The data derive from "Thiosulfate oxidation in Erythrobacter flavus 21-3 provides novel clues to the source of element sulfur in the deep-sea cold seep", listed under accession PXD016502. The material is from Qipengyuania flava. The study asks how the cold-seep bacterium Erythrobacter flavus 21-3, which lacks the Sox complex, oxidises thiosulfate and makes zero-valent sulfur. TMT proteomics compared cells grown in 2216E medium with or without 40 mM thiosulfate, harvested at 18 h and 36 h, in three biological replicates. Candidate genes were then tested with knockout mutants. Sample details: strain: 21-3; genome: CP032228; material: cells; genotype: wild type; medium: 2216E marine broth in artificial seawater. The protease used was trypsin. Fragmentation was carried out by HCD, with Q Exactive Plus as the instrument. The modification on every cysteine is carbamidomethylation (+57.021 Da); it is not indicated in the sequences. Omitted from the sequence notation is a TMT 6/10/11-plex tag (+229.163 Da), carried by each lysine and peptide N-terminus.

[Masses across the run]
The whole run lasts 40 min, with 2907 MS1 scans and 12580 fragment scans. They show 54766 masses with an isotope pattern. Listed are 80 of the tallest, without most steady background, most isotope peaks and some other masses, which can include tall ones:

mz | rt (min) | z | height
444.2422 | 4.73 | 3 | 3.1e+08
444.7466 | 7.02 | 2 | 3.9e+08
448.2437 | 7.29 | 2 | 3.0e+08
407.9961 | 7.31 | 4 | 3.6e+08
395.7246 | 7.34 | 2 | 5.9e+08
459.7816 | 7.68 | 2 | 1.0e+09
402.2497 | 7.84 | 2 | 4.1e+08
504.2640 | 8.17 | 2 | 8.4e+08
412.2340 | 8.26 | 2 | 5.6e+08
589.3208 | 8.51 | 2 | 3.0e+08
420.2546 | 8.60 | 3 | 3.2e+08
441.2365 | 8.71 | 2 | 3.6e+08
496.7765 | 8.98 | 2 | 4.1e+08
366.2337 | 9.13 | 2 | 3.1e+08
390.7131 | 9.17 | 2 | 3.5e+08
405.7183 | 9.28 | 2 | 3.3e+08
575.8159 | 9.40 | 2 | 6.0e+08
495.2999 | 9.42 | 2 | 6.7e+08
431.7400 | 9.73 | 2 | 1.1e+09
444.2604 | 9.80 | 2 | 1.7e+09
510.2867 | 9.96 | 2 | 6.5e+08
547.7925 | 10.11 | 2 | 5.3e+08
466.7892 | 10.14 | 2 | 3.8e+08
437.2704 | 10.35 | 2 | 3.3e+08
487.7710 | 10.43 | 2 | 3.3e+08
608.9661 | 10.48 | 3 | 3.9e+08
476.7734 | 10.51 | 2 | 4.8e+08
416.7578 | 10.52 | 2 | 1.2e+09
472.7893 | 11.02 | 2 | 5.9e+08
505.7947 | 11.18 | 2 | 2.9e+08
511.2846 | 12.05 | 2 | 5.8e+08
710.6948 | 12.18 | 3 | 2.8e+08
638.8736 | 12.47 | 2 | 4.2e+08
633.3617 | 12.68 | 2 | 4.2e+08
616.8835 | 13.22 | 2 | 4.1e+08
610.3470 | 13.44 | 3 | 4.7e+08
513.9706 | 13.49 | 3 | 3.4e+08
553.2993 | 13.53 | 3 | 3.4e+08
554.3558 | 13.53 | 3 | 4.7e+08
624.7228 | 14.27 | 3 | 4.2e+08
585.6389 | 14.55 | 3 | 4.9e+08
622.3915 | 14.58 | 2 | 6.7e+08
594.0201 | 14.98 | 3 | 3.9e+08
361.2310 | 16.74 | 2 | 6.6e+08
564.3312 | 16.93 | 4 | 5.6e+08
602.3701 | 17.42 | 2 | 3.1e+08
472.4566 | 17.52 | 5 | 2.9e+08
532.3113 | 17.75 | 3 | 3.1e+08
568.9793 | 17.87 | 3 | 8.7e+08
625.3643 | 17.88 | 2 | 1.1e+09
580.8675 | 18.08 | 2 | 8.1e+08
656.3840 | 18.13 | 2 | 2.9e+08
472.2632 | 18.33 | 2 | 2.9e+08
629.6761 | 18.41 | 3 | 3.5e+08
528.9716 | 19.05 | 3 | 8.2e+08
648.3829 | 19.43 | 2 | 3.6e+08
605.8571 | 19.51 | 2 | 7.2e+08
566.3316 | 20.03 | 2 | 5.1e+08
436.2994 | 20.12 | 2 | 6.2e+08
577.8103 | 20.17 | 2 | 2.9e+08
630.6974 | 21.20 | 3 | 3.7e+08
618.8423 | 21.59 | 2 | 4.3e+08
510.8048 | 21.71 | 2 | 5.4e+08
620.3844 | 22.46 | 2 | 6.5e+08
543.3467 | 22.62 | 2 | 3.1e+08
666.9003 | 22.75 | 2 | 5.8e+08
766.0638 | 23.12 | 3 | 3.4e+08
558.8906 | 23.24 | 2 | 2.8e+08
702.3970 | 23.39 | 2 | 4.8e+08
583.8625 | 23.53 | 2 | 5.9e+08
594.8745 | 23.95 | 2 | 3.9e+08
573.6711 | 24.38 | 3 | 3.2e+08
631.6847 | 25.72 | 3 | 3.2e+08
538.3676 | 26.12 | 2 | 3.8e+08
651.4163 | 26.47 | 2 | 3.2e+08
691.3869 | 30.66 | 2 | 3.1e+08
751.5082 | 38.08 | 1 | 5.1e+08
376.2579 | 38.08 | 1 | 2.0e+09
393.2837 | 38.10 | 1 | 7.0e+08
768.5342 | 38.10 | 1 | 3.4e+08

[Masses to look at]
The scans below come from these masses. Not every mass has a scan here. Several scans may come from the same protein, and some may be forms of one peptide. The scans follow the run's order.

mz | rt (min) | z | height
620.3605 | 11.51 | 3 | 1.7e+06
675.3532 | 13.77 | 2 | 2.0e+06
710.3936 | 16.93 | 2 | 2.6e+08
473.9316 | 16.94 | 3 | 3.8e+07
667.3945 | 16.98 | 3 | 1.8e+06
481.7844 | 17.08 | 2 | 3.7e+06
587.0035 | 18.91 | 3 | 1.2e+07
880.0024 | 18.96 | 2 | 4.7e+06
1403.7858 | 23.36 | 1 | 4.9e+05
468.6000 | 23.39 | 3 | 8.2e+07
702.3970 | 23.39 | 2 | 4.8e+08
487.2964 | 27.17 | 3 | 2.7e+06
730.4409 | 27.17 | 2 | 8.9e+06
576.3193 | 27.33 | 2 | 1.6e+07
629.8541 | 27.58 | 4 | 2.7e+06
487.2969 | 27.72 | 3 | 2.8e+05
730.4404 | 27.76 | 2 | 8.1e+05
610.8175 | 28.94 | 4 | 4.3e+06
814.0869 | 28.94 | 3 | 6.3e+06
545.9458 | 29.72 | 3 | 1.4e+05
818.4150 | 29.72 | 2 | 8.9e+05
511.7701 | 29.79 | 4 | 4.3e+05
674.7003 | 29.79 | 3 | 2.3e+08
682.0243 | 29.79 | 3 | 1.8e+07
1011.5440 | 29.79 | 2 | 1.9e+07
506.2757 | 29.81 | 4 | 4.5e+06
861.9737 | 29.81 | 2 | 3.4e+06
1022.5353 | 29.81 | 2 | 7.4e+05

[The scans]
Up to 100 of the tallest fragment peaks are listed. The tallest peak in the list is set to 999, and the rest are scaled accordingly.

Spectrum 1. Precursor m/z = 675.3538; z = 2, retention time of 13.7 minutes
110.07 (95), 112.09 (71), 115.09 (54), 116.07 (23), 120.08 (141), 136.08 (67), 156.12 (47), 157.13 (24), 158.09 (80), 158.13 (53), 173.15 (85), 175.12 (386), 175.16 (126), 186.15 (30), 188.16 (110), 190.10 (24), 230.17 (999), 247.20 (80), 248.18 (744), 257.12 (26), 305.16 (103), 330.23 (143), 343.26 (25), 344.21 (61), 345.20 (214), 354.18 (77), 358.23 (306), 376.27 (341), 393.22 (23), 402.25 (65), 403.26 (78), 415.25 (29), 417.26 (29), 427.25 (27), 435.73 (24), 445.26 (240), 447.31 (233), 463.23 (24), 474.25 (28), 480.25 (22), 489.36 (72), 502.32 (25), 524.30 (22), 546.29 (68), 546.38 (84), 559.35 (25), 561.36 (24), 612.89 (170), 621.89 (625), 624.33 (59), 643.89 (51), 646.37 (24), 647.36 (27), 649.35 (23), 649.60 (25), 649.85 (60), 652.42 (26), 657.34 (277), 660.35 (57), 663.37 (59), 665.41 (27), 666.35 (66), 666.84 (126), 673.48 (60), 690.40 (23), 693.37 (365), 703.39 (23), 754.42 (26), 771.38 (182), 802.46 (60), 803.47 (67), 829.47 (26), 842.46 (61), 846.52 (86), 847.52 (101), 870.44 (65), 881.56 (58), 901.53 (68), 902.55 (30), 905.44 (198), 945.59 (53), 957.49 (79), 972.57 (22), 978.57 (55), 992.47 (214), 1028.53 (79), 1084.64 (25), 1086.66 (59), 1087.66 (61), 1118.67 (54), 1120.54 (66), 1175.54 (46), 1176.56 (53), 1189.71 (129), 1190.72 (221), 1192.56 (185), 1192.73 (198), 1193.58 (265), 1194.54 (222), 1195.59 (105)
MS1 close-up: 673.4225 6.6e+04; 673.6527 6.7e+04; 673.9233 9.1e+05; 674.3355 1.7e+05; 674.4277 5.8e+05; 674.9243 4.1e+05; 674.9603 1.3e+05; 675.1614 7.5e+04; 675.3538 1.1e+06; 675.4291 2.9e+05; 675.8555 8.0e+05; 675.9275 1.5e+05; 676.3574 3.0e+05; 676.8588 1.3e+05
Call: QSPDNVSAFR, 99%
From: FecR family protein (D0Y83_05655, A0A5P6N9Y3, Qipengyuania flava)
Ions assigned: 175.12 y1 | 393.22 y3 | 480.25 y4 | 693.37 y6 | 905.44 y8 | 992.47 y9 | 358.23 b1 | 445.26 b2 | 657.34 b4 | 771.38 b5 | 870.44 b6 | 957.49 b7 | 1028.53 b8 | 158.09 y1-NH3 | 305.16 y2-NH3 | 463.23 y4-NH3 | 427.25 b2-H2O | 524.30 b3-H2O | 330.23 a1 | 417.26 a2 | 842.46 a6 | 666.35 prec-H2O 2+ | 666.84 prec-NH3 2+ | 112.09 imm. R-NH3 | 120.08 imm. F | 230.17 intact tag

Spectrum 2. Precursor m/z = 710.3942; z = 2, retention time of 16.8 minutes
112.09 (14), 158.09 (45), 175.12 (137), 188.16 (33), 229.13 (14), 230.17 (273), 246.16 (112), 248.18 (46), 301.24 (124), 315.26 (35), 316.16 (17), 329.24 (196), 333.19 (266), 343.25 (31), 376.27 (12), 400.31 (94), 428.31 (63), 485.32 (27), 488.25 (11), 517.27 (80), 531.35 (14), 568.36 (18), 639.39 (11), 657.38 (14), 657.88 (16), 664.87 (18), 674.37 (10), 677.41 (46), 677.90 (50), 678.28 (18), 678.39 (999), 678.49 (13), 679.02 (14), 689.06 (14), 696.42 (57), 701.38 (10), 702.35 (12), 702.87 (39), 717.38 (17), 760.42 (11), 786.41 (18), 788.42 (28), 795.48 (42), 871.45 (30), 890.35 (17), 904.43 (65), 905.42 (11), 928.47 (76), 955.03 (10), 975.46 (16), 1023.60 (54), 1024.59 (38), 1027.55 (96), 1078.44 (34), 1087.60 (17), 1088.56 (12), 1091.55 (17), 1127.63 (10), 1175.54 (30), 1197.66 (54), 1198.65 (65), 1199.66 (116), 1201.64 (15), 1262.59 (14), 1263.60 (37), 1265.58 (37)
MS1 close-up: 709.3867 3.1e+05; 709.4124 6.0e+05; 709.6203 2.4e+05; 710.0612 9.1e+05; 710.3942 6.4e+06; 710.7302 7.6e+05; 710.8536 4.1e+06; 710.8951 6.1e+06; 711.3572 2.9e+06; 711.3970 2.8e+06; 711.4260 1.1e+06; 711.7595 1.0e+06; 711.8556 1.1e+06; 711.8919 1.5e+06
Call: VVGM[+15.9949]AGVLDSAR, 99%
From: Malate dehydrogenase (mdh, A0A222ETL9, Qipengyuania flava)
Ions assigned: 175.12 y1 | 246.16 y2 | 333.19 y3 | 717.38 y7 | 788.42 y8 | 1091.55 y11 | 329.24 b1 | 428.31 b2 | 485.32 b3 | 760.42 b6 | 1087.60 b9 | 158.09 y1-NH3 | 229.13 y2-NH3 | 316.16 y3-NH3 | 975.46 y10-NH3 | 1027.55 y11-CH4SO | 568.36 b4-CH4SO | 696.42 b6-CH4SO | 1023.60 b9-CH4SO | 301.24 a1 | 400.31 a2 | 678.39 prec-CH4SO 2+ | 701.38 prec-H2O 2+ | 112.09 imm. R-NH3 | 230.17 intact tag

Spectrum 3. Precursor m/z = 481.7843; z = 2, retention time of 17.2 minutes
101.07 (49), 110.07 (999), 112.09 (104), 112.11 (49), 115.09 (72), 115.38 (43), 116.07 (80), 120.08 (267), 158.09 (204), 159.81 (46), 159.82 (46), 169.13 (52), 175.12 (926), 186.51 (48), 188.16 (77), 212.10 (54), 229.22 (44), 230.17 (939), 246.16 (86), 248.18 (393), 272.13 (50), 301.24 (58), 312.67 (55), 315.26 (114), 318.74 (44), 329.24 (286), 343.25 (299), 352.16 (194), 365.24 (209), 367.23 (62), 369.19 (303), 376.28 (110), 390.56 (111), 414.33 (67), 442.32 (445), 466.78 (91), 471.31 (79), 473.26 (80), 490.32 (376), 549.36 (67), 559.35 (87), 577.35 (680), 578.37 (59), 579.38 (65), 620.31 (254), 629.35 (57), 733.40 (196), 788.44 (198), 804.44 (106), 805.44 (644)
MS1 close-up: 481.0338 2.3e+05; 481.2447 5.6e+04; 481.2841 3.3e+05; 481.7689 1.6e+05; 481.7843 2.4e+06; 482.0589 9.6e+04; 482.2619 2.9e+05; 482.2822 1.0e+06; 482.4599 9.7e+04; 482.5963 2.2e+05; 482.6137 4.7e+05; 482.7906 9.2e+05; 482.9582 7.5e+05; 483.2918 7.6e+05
Call: unknown

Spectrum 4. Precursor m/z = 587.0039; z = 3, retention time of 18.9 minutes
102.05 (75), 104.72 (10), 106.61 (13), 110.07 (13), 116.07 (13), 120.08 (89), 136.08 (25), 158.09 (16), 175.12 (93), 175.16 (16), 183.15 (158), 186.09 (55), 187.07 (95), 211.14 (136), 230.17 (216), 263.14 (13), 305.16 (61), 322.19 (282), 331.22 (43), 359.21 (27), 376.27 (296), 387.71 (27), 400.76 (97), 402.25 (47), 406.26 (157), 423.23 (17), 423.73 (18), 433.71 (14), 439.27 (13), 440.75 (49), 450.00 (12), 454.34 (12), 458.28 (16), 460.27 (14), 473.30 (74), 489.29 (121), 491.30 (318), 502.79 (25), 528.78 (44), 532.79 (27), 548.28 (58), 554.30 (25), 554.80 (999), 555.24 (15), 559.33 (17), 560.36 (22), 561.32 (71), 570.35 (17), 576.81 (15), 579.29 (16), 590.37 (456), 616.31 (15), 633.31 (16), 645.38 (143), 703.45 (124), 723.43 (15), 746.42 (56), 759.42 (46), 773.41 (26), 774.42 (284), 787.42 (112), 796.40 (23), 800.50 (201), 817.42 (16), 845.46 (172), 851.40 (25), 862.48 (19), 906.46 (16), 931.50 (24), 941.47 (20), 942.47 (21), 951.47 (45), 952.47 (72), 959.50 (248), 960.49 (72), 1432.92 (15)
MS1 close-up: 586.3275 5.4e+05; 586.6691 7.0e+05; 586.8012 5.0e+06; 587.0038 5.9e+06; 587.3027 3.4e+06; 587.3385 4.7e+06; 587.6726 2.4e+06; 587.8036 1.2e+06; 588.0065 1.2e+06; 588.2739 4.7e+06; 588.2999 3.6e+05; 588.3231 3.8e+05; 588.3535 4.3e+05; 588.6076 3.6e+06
Call: TASVGEANPLVDK, 99%
From: Uncharacterized protein (EKJ_00220, A0A3T1CDX0, Qipengyuania flava)
Ions assigned: 376.27 y1 | 491.30 y2 | 590.37 y3 | 703.45 y4 | 800.50 y5 | 400.76 y5 2+ | 331.22 b1 | 402.25 b2 | 489.29 b3 | 645.38 b5 | 774.42 b6 | 845.46 b7 | 959.50 b8 | 570.35 b4-H2O | 942.47 b8-NH3 | 746.42 a6 | 931.50 a8 | 158.09 internal AN-CO | 183.15 internal PL-CO | 186.09 internal AN | 187.07 internal GE | 211.14 internal PL | 102.05 imm. E | 230.17 intact tag

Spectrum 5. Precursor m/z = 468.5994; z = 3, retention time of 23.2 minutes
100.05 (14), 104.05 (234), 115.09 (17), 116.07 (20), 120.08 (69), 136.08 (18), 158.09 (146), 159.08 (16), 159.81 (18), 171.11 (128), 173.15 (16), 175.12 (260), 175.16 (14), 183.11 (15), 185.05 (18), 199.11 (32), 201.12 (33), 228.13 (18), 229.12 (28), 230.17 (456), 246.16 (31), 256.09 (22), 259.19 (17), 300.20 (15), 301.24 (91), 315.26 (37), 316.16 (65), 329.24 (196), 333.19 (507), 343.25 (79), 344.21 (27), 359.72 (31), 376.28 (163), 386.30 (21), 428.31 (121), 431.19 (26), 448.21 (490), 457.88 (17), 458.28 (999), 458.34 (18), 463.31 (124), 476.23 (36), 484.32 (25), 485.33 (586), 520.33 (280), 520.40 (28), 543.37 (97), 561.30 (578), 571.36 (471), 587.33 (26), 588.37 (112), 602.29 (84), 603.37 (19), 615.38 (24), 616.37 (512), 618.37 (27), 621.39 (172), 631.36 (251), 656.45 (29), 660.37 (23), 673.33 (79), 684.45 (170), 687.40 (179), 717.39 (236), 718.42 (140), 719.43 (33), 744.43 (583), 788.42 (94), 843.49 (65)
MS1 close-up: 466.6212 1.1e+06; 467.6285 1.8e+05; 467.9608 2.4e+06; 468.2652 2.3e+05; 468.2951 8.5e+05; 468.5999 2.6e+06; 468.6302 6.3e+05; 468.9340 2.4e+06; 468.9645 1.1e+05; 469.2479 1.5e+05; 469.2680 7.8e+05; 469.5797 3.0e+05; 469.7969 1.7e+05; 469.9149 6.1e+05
Against scan 2, this peptide measures about 16.00 Da lighter. The peaks in common include scan 2's b1, b2, b3, y1, y2, y3, y7 and y8. Shifted by that mass: that scan's b6 to 744.43.
Call: VVGMAGVLDSAR, 99%
From: Malate dehydrogenase (mdh, A0A222ETL9, Qipengyuania flava)
Ions assigned: 175.12 y1 | 246.16 y2 | 333.19 y3 | 448.21 y4 | 561.30 y5 | 660.37 y6 | 717.39 y7 | 788.42 y8 | 329.24 b1 | 428.31 b2 | 485.33 b3 | 616.37 b4 | 687.40 b5 | 744.43 b6 | 843.49 b7 | 158.09 y1-NH3 | 316.16 y3-NH3 | 431.19 y4-NH3 | 301.24 a1 | 588.37 a4 | 159.08 internal SA | 201.12 internal LD-CO | 228.13 internal AGV | 229.12 internal LD | 104.05 imm. M | 230.17 intact tag

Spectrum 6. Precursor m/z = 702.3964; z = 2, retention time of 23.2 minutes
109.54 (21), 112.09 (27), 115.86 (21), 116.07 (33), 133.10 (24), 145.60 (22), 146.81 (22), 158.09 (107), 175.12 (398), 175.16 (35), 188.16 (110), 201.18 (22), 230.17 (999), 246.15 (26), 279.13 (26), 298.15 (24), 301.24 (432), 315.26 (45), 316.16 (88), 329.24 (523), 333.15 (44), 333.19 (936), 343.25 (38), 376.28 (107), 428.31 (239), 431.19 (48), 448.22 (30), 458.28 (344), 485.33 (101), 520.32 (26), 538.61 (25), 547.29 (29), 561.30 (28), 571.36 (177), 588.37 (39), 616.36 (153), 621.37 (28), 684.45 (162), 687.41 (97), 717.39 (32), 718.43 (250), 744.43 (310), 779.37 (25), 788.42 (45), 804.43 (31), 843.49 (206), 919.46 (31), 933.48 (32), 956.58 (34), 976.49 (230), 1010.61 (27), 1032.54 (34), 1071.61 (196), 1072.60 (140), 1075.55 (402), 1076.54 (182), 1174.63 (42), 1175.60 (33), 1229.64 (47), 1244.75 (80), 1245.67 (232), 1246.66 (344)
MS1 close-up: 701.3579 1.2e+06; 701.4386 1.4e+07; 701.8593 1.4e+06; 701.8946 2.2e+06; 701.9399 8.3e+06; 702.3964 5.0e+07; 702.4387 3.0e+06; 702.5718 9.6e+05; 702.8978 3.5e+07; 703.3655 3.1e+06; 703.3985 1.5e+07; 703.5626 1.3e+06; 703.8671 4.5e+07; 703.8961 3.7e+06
The same neutral mass as scan 5, at another charge and at about the same time. The peaks in common include that scan's b7, y1, y2, y3, y4, y5, y7 and y8.
Call: VVGMAGVLDSAR, 99%
From: Malate dehydrogenase (mdh, A0A222ETL9, Qipengyuania flava)
Ions assigned: 175.12 y1 | 246.15 y2 | 333.19 y3 | 448.22 y4 | 561.30 y5 | 717.39 y7 | 788.42 y8 | 919.46 y9 | 976.49 y10 | 1075.55 y11 | 329.24 b1 | 428.31 b2 | 485.33 b3 | 616.36 b4 | 687.41 b5 | 744.43 b6 | 843.49 b7 | 956.58 b8 | 1071.61 b9 | 158.09 y1-NH3 | 316.16 y3-NH3 | 431.19 y4-NH3 | 301.24 a1 | 112.09 imm. R-NH3 | 230.17 intact tag

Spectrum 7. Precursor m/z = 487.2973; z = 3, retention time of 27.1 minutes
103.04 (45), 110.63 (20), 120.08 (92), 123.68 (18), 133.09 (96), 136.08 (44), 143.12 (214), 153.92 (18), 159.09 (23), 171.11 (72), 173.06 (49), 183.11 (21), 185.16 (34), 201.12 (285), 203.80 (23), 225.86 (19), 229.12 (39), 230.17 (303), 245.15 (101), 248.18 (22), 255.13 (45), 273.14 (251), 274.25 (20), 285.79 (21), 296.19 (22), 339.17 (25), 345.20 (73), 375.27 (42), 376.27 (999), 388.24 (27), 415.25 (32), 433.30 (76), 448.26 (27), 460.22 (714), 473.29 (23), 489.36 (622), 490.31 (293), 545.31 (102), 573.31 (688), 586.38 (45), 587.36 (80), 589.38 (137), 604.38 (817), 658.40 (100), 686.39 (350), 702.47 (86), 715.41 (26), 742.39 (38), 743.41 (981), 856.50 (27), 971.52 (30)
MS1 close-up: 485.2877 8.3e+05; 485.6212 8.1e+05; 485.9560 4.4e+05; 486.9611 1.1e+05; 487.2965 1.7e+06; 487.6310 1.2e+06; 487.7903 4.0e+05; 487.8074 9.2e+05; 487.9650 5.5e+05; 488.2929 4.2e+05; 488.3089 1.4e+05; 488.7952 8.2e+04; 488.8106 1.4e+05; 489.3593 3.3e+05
Call: DDLLGIN[+0.9840]LK, 90%
From: Malate dehydrogenase (mdh, A0A222ETL9, Qipengyuania flava)
Ions assigned: 376.27 y1 | 489.36 y2 | 604.38 y3 | 345.20 b1 | 460.22 b2 | 573.31 b3 | 686.39 b4 | 743.41 b5 | 856.50 b6 | 971.52 b7 | 586.38 y3-H2O | 587.36 y3-NH3 | 545.31 a3 | 658.40 a4 | 715.41 a5 | 143.12 internal LG-CO | 171.11 internal LG | 201.12 internal DL-CO | 229.12 internal DL | 230.17 intact tag

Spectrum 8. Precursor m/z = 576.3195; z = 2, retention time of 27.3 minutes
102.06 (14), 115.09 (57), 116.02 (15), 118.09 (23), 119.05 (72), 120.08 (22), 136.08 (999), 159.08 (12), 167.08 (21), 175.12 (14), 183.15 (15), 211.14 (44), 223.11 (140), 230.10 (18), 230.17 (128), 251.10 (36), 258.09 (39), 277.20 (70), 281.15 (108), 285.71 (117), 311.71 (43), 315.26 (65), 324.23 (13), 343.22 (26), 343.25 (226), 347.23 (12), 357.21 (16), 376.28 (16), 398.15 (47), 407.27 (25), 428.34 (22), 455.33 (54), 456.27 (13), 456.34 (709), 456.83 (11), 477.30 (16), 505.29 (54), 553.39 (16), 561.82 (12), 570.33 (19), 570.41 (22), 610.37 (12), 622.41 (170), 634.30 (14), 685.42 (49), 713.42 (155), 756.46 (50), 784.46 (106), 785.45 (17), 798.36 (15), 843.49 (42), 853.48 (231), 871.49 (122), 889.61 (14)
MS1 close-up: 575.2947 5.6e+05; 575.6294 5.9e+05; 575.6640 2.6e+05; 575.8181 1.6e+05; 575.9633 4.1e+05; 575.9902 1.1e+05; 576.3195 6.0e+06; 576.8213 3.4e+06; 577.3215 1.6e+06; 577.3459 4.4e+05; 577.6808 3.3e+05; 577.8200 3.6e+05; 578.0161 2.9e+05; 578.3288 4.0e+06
Call: ILPCASYV, 99%
From: Malate dehydrogenase (mdh, A0A222ETL9, Qipengyuania flava)
Ions assigned: 118.09 y1 | 281.15 y2 | 343.25 b1 | 456.34 b2 | 553.39 b3 | 713.42 b4 | 784.46 b5 | 871.49 b6 | 853.48 b6-H2O | 315.26 a1 | 428.34 a2 | 685.42 a4 | 756.46 a5 | 843.49 a6 | 159.08 internal AS | 183.15 internal LP-CO | 211.14 internal LP | 223.11 internal SY-CO | 230.10 internal PC-CO | 251.10 internal SY | 258.09 internal PC | 136.08 imm. Y | 230.17 intact tag

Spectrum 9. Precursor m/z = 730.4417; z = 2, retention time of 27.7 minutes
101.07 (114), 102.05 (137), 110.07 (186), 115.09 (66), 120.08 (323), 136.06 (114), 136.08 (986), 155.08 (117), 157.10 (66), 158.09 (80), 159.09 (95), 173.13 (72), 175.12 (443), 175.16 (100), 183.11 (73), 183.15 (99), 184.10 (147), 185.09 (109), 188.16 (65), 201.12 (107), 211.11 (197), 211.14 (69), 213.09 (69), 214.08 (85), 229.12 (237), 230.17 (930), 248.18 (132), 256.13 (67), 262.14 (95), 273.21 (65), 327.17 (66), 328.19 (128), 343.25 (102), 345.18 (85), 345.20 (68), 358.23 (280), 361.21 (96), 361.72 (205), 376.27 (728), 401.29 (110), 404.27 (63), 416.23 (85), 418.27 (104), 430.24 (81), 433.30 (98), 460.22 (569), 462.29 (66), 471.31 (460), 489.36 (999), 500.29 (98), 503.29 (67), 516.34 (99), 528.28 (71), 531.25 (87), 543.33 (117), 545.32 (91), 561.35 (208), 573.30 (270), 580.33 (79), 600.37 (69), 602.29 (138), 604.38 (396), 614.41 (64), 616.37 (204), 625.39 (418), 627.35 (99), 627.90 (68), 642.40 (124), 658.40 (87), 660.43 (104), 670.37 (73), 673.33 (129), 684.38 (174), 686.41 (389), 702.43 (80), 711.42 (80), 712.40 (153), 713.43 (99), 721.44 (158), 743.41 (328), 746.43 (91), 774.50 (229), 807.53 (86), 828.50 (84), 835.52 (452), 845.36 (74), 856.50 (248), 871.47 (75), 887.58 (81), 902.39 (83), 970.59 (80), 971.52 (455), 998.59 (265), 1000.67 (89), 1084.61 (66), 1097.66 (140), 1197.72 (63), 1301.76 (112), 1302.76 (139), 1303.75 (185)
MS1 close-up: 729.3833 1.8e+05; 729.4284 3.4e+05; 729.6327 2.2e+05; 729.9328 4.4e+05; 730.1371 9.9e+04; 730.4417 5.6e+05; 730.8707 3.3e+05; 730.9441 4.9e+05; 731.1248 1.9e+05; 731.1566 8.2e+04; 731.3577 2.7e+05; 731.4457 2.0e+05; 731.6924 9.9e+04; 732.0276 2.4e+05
The same neutral mass as scan 7, at another charge. Recurring here: that scan's b2, b3, b5, b6, b7, y1, y2 and y3.
Call: DDLLGIN[+0.9840]LK, 99%
From: Malate dehydrogenase (mdh, A0A222ETL9, Qipengyuania flava)
Ions assigned: 376.27 y1 | 489.36 y2 | 604.38 y3 | 774.50 y5 | 887.58 y6 | 345.20 b1 | 460.22 b2 | 573.30 b3 | 743.41 b5 | 856.50 b6 | 971.52 b7 | 1084.61 b8 | 828.50 a6 | 230.17 intact tag

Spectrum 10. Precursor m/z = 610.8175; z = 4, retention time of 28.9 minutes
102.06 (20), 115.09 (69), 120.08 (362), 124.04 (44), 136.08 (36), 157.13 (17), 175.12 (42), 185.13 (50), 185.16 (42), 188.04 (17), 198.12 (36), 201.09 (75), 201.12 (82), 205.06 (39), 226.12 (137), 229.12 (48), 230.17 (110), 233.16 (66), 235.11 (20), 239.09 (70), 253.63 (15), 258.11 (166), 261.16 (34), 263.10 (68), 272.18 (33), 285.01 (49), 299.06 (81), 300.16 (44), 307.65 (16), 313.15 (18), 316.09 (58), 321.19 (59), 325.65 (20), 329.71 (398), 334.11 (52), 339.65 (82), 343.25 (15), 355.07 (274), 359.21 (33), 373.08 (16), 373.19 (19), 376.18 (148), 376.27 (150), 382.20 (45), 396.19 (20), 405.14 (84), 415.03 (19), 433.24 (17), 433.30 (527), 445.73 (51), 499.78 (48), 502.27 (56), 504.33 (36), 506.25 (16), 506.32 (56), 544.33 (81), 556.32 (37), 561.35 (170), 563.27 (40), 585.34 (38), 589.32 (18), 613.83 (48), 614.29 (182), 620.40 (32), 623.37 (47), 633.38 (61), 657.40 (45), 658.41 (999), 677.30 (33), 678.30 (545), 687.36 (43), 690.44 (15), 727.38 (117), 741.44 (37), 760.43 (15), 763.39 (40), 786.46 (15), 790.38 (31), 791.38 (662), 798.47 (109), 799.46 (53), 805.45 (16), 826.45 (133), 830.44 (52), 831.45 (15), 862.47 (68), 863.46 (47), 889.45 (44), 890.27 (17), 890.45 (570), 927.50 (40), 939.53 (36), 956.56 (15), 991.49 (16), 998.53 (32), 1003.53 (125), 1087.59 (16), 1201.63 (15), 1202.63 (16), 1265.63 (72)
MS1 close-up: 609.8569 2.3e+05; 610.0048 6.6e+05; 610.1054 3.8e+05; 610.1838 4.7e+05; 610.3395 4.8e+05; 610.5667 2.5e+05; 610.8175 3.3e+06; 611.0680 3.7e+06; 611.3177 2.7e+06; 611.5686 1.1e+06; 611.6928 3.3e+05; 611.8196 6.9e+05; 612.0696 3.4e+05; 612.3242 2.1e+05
Call: EM[+15.9949]GDIVLFDIAEGM[+15.9949]PQGK, 99%
From: Malate dehydrogenase (mdh, A0A222ETL9, Qipengyuania flava)
Ions assigned: 376.27 y1 | 433.30 y2 | 561.35 y3 | 658.41 y4 | 329.71 y4 2+ | 805.45 y5 | 862.47 y6 | 359.21 b1 | 506.25 b2 | 563.27 b3 | 678.30 b4 | 791.38 b5 | 890.45 b6 | 1003.53 b7 | 1265.63 b9 | 544.33 y3-NH3 | 321.19 y4-NH3 2+ | 741.44 y5-CH4SO | 798.47 y6-CH4SO | 927.50 y7-CH4SO | 614.29 b4-CH4SO | 727.38 b5-CH4SO | 826.45 b6-CH4SO | 939.53 b7-CH4SO | 1201.63 b9-CH4SO | 763.39 a5 | 157.13 internal IA-CO | 185.13 internal IA | 198.12 internal PQ-CO | 201.09 internal AE | 201.12 internal DI-CO | 205.06 internal M[+15.9949]G | 226.12 internal PQ | 229.12 internal DI | 233.16 internal LF-CO | 235.11 internal FD-CO | 258.11 internal AEG | 261.16 internal LF | 263.10 internal FD | 300.16 internal DIA | 316.09 internal EGM[+15.9949]-H2O | 334.11 internal EGM[+15.9949] | 376.18 internal LFD | 405.14 internal AEGM[+15.9949] | 102.06 imm. E | 120.08 imm. F | 230.17 intact tag | 1202.63 b9-CH4SO isotope

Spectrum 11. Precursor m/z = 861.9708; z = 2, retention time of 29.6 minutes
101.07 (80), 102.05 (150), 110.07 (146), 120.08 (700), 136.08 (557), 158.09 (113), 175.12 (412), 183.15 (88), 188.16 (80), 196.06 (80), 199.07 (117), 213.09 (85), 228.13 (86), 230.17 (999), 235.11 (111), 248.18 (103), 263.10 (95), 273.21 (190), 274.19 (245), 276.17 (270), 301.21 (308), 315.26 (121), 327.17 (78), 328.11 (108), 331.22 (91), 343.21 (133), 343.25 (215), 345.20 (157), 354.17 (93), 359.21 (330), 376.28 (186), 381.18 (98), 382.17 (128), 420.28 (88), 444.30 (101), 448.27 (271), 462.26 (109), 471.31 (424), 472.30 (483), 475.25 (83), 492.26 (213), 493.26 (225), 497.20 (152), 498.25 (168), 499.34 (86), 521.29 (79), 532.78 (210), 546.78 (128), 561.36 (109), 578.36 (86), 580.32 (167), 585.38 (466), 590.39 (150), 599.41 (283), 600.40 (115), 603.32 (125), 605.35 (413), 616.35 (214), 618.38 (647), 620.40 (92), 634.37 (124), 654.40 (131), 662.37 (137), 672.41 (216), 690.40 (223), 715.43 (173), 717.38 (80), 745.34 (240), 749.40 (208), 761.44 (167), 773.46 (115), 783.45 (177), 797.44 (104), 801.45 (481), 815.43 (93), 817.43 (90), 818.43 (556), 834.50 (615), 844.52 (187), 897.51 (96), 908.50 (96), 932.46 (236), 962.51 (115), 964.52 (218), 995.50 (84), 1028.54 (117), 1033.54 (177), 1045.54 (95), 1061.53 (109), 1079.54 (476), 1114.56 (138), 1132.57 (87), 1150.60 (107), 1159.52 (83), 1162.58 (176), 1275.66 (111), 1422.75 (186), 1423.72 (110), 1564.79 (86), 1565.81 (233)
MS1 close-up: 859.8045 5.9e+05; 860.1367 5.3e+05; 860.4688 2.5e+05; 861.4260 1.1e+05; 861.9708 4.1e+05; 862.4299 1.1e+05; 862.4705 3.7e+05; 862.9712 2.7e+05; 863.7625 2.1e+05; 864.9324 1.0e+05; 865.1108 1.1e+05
Call: AFIEAFGANIGEVR, 99%
From: NTF2 superfamily protein (D0Y83_14215, A0A222ESL5, Qipengyuania flava)
Ions assigned: 175.12 y1 | 274.19 y2 | 815.43 y8 | 962.51 y9 | 1033.54 y10 | 1162.58 y11 | 1275.66 y12 | 1422.75 y13 | 301.21 b1 | 448.27 b2 | 561.36 b3 | 690.40 b4 | 761.44 b5 | 908.50 b6 | 1150.60 b9 | 158.09 y1-NH3 | 797.44 y8-H2O | 273.21 a1 | 420.28 a2 | 102.05 imm. E | 120.08 imm. F | 230.17 intact tag

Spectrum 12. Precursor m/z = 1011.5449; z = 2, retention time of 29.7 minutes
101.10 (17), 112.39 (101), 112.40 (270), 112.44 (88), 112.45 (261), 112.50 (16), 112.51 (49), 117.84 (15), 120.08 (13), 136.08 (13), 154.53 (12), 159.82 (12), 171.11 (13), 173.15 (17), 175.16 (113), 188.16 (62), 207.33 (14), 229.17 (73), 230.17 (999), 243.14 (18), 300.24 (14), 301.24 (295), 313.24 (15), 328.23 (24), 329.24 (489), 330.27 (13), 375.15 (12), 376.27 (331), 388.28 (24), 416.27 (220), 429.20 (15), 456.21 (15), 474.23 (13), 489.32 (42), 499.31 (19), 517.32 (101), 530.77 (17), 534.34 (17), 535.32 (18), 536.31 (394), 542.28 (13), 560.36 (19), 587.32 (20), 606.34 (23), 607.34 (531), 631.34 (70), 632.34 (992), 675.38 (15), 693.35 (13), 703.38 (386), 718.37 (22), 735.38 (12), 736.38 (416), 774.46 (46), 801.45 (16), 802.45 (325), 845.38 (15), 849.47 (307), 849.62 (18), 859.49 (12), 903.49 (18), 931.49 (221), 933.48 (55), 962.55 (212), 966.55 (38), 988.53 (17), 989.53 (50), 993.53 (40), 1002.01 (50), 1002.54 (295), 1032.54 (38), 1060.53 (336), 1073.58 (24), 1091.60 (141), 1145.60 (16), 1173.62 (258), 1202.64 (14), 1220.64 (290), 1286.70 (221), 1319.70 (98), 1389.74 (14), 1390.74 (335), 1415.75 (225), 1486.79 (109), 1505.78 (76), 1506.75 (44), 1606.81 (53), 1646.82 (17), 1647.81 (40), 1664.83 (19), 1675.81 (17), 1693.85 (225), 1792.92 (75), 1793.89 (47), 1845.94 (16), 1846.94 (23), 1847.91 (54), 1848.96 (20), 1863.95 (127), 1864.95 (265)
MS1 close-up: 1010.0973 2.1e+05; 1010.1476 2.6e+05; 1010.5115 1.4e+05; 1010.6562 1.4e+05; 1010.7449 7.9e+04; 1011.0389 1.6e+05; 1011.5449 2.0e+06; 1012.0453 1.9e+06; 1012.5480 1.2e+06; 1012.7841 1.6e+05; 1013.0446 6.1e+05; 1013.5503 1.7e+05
Call: VSTDAVEELLEACK, 99%
From: Malate dehydrogenase (mdh, A0A222ETL9, Qipengyuania flava)
Ions assigned: 376.27 y1 | 536.31 y2 | 607.34 y3 | 736.38 y4 | 849.47 y5 | 962.55 y6 | 1091.60 y7 | 1220.64 y8 | 1319.70 y9 | 1390.74 y10 | 1606.81 y12 | 1693.85 y13 | 329.24 b1 | 416.27 b2 | 517.32 b3 | 632.34 b4 | 703.38 b5 | 802.45 b6 | 931.49 b7 | 1060.53 b8 | 1173.62 b9 | 1286.70 b10 | 1415.75 b11 | 1486.79 b12 | 1646.82 b13 | 718.37 y4-H2O | 1073.58 y7-H2O | 499.31 b3-H2O | 301.24 a1 | 388.28 a2 | 489.32 a3 | 675.38 a5 | 774.46 a6 | 903.49 a7 | 1032.54 a8 | 1002.54 prec-H2O 2+ | 171.11 internal AV | 243.14 internal EL | 375.15 internal STDA | 429.20 internal AVEE | 230.17 intact tag

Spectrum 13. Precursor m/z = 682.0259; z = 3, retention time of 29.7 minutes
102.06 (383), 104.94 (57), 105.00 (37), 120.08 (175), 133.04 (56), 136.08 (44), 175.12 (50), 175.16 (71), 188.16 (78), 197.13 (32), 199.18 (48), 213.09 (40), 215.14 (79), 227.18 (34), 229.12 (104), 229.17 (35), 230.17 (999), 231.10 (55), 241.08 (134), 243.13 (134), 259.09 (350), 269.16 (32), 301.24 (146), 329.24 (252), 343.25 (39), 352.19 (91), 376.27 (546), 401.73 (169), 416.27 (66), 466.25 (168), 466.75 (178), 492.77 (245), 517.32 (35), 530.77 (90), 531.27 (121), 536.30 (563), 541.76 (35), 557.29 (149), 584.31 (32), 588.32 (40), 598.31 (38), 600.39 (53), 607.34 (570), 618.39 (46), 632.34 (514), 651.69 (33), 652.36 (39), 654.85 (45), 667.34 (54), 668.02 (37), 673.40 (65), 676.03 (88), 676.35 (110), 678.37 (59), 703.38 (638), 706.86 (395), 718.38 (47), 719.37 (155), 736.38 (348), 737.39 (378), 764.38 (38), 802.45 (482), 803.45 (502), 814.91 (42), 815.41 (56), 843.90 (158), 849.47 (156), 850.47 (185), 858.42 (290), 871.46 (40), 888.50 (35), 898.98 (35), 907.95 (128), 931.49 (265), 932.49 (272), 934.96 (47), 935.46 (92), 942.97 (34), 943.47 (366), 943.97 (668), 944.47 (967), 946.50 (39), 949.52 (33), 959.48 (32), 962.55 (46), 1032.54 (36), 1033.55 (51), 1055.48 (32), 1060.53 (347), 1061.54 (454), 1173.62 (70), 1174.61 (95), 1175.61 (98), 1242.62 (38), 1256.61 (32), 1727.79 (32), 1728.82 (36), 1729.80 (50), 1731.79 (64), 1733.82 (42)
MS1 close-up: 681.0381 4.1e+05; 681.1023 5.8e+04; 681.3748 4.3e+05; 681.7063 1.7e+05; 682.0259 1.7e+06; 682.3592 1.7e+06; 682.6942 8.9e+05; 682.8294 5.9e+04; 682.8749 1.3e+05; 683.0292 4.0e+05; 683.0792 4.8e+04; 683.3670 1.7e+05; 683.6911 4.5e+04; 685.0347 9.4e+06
Against scan 12, the neutral mass is about 21.98 Da heavier. Shared peaks include scan 12's b5, b6, b7, b8, b9, y1, y2 and y3. Shifted by that mass: scan 12's y8 to 1242.62.
Call: VSTDAVEELLEACK + a sodium ion in place of a proton (+21.982 Da) (site open), 90%
From: Malate dehydrogenase (mdh, A0A222ETL9, Qipengyuania flava)
Ions assigned: 376.27 y1 | 536.30 y2 | 607.34 y3 | 492.77 y6 2+ | 557.29 y7 2+ | 1242.62 y8 | 706.86 y10 2+ | 764.38 y11 2+ | 814.91 y12 2+ | 858.42 y13 2+ | 329.24 b1 | 416.27 b2 | 517.32 b3 | 632.34 b4 | 703.38 b5 | 802.45 b6 | 931.49 b7 | 1060.53 b8 | 1173.62 b9 | 301.24 a1 | 1032.54 a8 | 676.03 prec-H2O 3+ | 676.35 prec-NH3 3+ | 102.06 imm. E | 133.04 imm. C(cam) | 230.17 intact tag | 803.45 b6 isotope | 815.41 y12 2+ isotope | 932.49 b7 isotope | 1061.54 b8 isotope | 1174.61 b9 isotope | 1175.61 b9 2nd isotope

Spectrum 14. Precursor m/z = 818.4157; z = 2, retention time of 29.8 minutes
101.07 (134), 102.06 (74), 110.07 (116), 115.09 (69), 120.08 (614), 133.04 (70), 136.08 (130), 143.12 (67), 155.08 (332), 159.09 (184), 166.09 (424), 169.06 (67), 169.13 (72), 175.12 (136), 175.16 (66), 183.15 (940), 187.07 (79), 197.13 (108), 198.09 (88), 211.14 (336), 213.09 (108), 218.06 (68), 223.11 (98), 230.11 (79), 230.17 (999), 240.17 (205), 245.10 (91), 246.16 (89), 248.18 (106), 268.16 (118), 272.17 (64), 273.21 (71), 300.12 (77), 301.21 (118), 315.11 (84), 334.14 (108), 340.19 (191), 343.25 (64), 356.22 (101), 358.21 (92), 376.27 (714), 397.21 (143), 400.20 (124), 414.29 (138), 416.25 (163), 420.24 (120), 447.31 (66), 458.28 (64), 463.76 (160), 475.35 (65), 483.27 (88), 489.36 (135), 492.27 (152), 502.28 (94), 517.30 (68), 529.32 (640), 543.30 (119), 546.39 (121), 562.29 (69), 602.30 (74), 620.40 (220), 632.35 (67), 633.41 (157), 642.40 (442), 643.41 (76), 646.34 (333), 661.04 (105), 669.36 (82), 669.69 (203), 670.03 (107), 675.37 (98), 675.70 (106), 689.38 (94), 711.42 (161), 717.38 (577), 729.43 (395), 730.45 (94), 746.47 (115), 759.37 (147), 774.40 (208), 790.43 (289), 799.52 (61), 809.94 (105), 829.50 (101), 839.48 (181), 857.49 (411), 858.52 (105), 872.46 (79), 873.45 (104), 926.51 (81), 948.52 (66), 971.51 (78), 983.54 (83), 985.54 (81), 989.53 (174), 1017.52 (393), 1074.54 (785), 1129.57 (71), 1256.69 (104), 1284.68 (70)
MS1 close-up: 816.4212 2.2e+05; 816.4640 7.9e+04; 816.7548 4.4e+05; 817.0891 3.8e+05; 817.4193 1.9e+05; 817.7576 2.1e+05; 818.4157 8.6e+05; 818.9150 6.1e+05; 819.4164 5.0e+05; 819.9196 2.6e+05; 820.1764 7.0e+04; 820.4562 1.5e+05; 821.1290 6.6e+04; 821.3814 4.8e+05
Call: ALDLSQCGPIEGF, 99%
From: Malate dehydrogenase (mdh, A0A222ETL9, Qipengyuania flava)
Ions assigned: 166.09 y1 | 223.11 y2 | 562.29 y5 | 301.21 b1 | 414.29 b2 | 529.32 b3 | 642.40 b4 | 729.43 b5 | 857.49 b6 | 1017.52 b7 | 1074.54 b8 | 1284.68 b10 | 334.14 y3-H2O | 711.42 b5-H2O | 839.48 b6-H2O | 273.21 a1 | 829.50 a6 | 989.53 a7 | 1256.69 a10 | 268.16 internal GPI | 315.11 internal CGP | 340.19 internal PIE | 397.21 internal GPIE | 101.07 imm. Q | 102.06 imm. E | 120.08 imm. F | 133.04 imm. C(cam) | 230.17 intact tag

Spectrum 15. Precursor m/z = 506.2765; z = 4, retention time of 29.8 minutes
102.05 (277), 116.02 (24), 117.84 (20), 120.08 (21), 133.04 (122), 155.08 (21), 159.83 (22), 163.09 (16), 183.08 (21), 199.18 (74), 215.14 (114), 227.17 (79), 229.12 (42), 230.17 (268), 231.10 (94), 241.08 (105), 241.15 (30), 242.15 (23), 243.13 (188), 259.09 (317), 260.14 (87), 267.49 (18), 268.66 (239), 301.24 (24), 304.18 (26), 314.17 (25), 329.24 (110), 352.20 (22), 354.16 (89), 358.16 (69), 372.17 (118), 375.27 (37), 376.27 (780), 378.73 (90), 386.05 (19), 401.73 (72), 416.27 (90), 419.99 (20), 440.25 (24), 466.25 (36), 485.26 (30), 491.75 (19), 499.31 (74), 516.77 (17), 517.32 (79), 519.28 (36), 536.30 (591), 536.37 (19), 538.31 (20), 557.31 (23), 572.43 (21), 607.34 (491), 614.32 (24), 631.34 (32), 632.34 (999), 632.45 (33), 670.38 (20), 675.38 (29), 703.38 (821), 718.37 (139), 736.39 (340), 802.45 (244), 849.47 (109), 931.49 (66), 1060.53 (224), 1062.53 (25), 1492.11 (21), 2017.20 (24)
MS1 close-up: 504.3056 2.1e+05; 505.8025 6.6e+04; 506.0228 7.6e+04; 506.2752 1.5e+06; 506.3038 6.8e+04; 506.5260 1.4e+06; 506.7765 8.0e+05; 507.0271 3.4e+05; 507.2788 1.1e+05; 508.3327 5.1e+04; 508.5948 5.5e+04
The same neutral mass as scan 12, at another charge and at about the same time. Recurring here: scan 12's b6, b7, b8, y1, y2, y3, y4 and y5.
Call: VSTDAVEELLEACK, 99%
From: Malate dehydrogenase (mdh, A0A222ETL9, Qipengyuania flava)
Ions assigned: 376.27 y1 | 536.30 y2 | 268.66 y2 2+ | 607.34 y3 | 304.18 y3 2+ | 736.39 y4 | 849.47 y5 | 329.24 b1 | 416.27 b2 | 517.32 b3 | 632.34 b4 | 703.38 b5 | 802.45 b6 | 931.49 b7 | 1060.53 b8 | 519.28 y2-NH3 | 260.14 y2-NH3 2+ | 718.37 y4-H2O | 499.31 b3-H2O | 301.24 a1 | 675.38 a5 | 199.18 internal LL-CO | 215.14 internal EL-CO | 227.17 internal LL | 229.12 internal VE | 231.10 internal EE-CO | 241.08 internal EE-H2O | 243.13 internal EL | 259.09 internal EE | 314.17 internal LEA | 354.16 internal EEL-H2O | 358.16 internal VEE | 372.17 internal EEL | 485.26 internal EELL | 102.05 imm. E | 133.04 imm. C(cam) | 230.17 intact tag

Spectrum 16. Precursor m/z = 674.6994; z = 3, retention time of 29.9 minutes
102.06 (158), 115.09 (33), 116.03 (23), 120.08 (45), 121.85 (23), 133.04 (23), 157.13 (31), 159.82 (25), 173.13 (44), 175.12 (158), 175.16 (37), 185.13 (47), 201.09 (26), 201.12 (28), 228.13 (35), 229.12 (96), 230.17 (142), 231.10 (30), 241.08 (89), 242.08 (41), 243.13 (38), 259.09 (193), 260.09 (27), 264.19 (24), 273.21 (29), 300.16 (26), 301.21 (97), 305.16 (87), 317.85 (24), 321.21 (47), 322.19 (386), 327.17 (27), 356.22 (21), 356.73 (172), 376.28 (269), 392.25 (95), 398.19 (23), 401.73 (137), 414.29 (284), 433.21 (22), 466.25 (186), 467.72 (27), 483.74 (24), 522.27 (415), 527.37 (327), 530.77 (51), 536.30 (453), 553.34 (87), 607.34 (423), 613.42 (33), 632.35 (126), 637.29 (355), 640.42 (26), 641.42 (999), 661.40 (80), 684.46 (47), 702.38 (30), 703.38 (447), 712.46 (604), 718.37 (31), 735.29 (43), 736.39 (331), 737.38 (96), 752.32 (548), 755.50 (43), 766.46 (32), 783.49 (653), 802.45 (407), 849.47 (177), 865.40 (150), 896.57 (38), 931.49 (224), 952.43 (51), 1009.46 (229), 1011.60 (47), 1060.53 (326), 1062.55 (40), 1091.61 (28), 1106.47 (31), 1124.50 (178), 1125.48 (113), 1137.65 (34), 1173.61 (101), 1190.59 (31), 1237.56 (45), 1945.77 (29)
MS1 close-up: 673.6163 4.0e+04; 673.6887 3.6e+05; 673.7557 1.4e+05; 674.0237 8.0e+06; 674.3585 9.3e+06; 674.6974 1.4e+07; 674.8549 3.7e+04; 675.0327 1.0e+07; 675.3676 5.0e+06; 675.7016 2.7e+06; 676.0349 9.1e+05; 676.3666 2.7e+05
Same neutral mass as scan 15, in a different charge state and at about the same time. Recurring here: scan 15's b6, b7, b8, y1, y2, y3, y4 and y5.
Call: VSTDAVEELLEACK, 99%
From: Malate dehydrogenase (mdh, A0A222ETL9, Qipengyuania flava)
Ions assigned: 376.28 y1 | 536.30 y2 | 607.34 y3 | 736.39 y4 | 849.47 y5 | 1091.61 y7 | 632.35 b4 | 703.38 b5 | 802.45 b6 | 931.49 b7 | 1060.53 b8 | 1173.61 b9 | 718.37 y4-H2O | 300.16 internal AVE | 356.22 internal ELL | 102.06 imm. E | 133.04 imm. C(cam) | 230.17 intact tag

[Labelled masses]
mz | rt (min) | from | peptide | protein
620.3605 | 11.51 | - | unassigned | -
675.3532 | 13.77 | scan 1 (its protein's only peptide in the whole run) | QSPDNVSAFR | FecR family protein (A0A5P6N9Y3) (rests on one peptide)
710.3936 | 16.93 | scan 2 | VVGM[+15.9949]AGVLDSAR | mdh
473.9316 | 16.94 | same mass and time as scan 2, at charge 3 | VVGM[+15.9949]AGVLDSAR | mdh
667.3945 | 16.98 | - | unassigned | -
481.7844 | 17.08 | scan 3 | unassigned | -
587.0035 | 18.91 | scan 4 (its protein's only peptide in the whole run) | TASVGEANPLVDK | Uncharacterized protein (A0A3T1CDX0) (rests on one peptide)
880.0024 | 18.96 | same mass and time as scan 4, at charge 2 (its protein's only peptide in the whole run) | TASVGEANPLVDK | Uncharacterized protein (A0A3T1CDX0) (rests on one peptide)
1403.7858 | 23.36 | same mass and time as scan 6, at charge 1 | VVGMAGVLDSAR | mdh
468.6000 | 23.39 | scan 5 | VVGMAGVLDSAR | mdh
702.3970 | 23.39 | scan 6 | VVGMAGVLDSAR | mdh
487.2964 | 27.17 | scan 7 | DDLLGIN[+0.9840]LK | mdh
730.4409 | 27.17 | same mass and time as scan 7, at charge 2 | DDLLGIN[+0.9840]LK | mdh
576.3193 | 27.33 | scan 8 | ILPCASYV | mdh
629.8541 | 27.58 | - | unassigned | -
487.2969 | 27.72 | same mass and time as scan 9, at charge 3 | DDLLGIN[+0.9840]LK | mdh
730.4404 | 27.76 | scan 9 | DDLLGIN[+0.9840]LK | mdh
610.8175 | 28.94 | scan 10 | EM[+15.9949]GDIVLFDIAEGM[+15.9949]PQGK | mdh
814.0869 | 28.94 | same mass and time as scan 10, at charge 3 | EM[+15.9949]GDIVLFDIAEGM[+15.9949]PQGK | mdh
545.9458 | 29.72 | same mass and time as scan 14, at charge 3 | ALDLSQCGPIEGF | mdh
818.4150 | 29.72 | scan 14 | ALDLSQCGPIEGF | mdh
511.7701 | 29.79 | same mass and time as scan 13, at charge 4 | VSTDAVEELLEACK and a sodium ion in place of a proton (+21.982 Da), position not fixed by the fragments | mdh
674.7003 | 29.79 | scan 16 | VSTDAVEELLEACK | mdh
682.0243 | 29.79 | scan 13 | VSTDAVEELLEACK with a sodium ion in place of a proton (+21.982 Da) (unlocalised) | mdh
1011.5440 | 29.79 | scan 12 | VSTDAVEELLEACK | mdh
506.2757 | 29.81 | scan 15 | VSTDAVEELLEACK | mdh
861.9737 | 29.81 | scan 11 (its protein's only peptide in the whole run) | AFIEAFGANIGEVR | NTF2 superfamily protein (A0A222ESL5) (rests on one peptide)
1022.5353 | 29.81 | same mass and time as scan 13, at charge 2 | VSTDAVEELLEACK + a sodium ion in place of a proton (+21.982 Da) (site open) | mdh

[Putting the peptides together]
- Scans 2, 5, 6, 7, 8, 9, 10, 12, 13, 14, 15 and 16: 6 peptides of Malate dehydrogenase (mdh, A0A222ETL9, Qipengyuania flava). These scans cover residues 26-56, 90-98, 141-152, 253-260 and 300-313 of its 320 residues.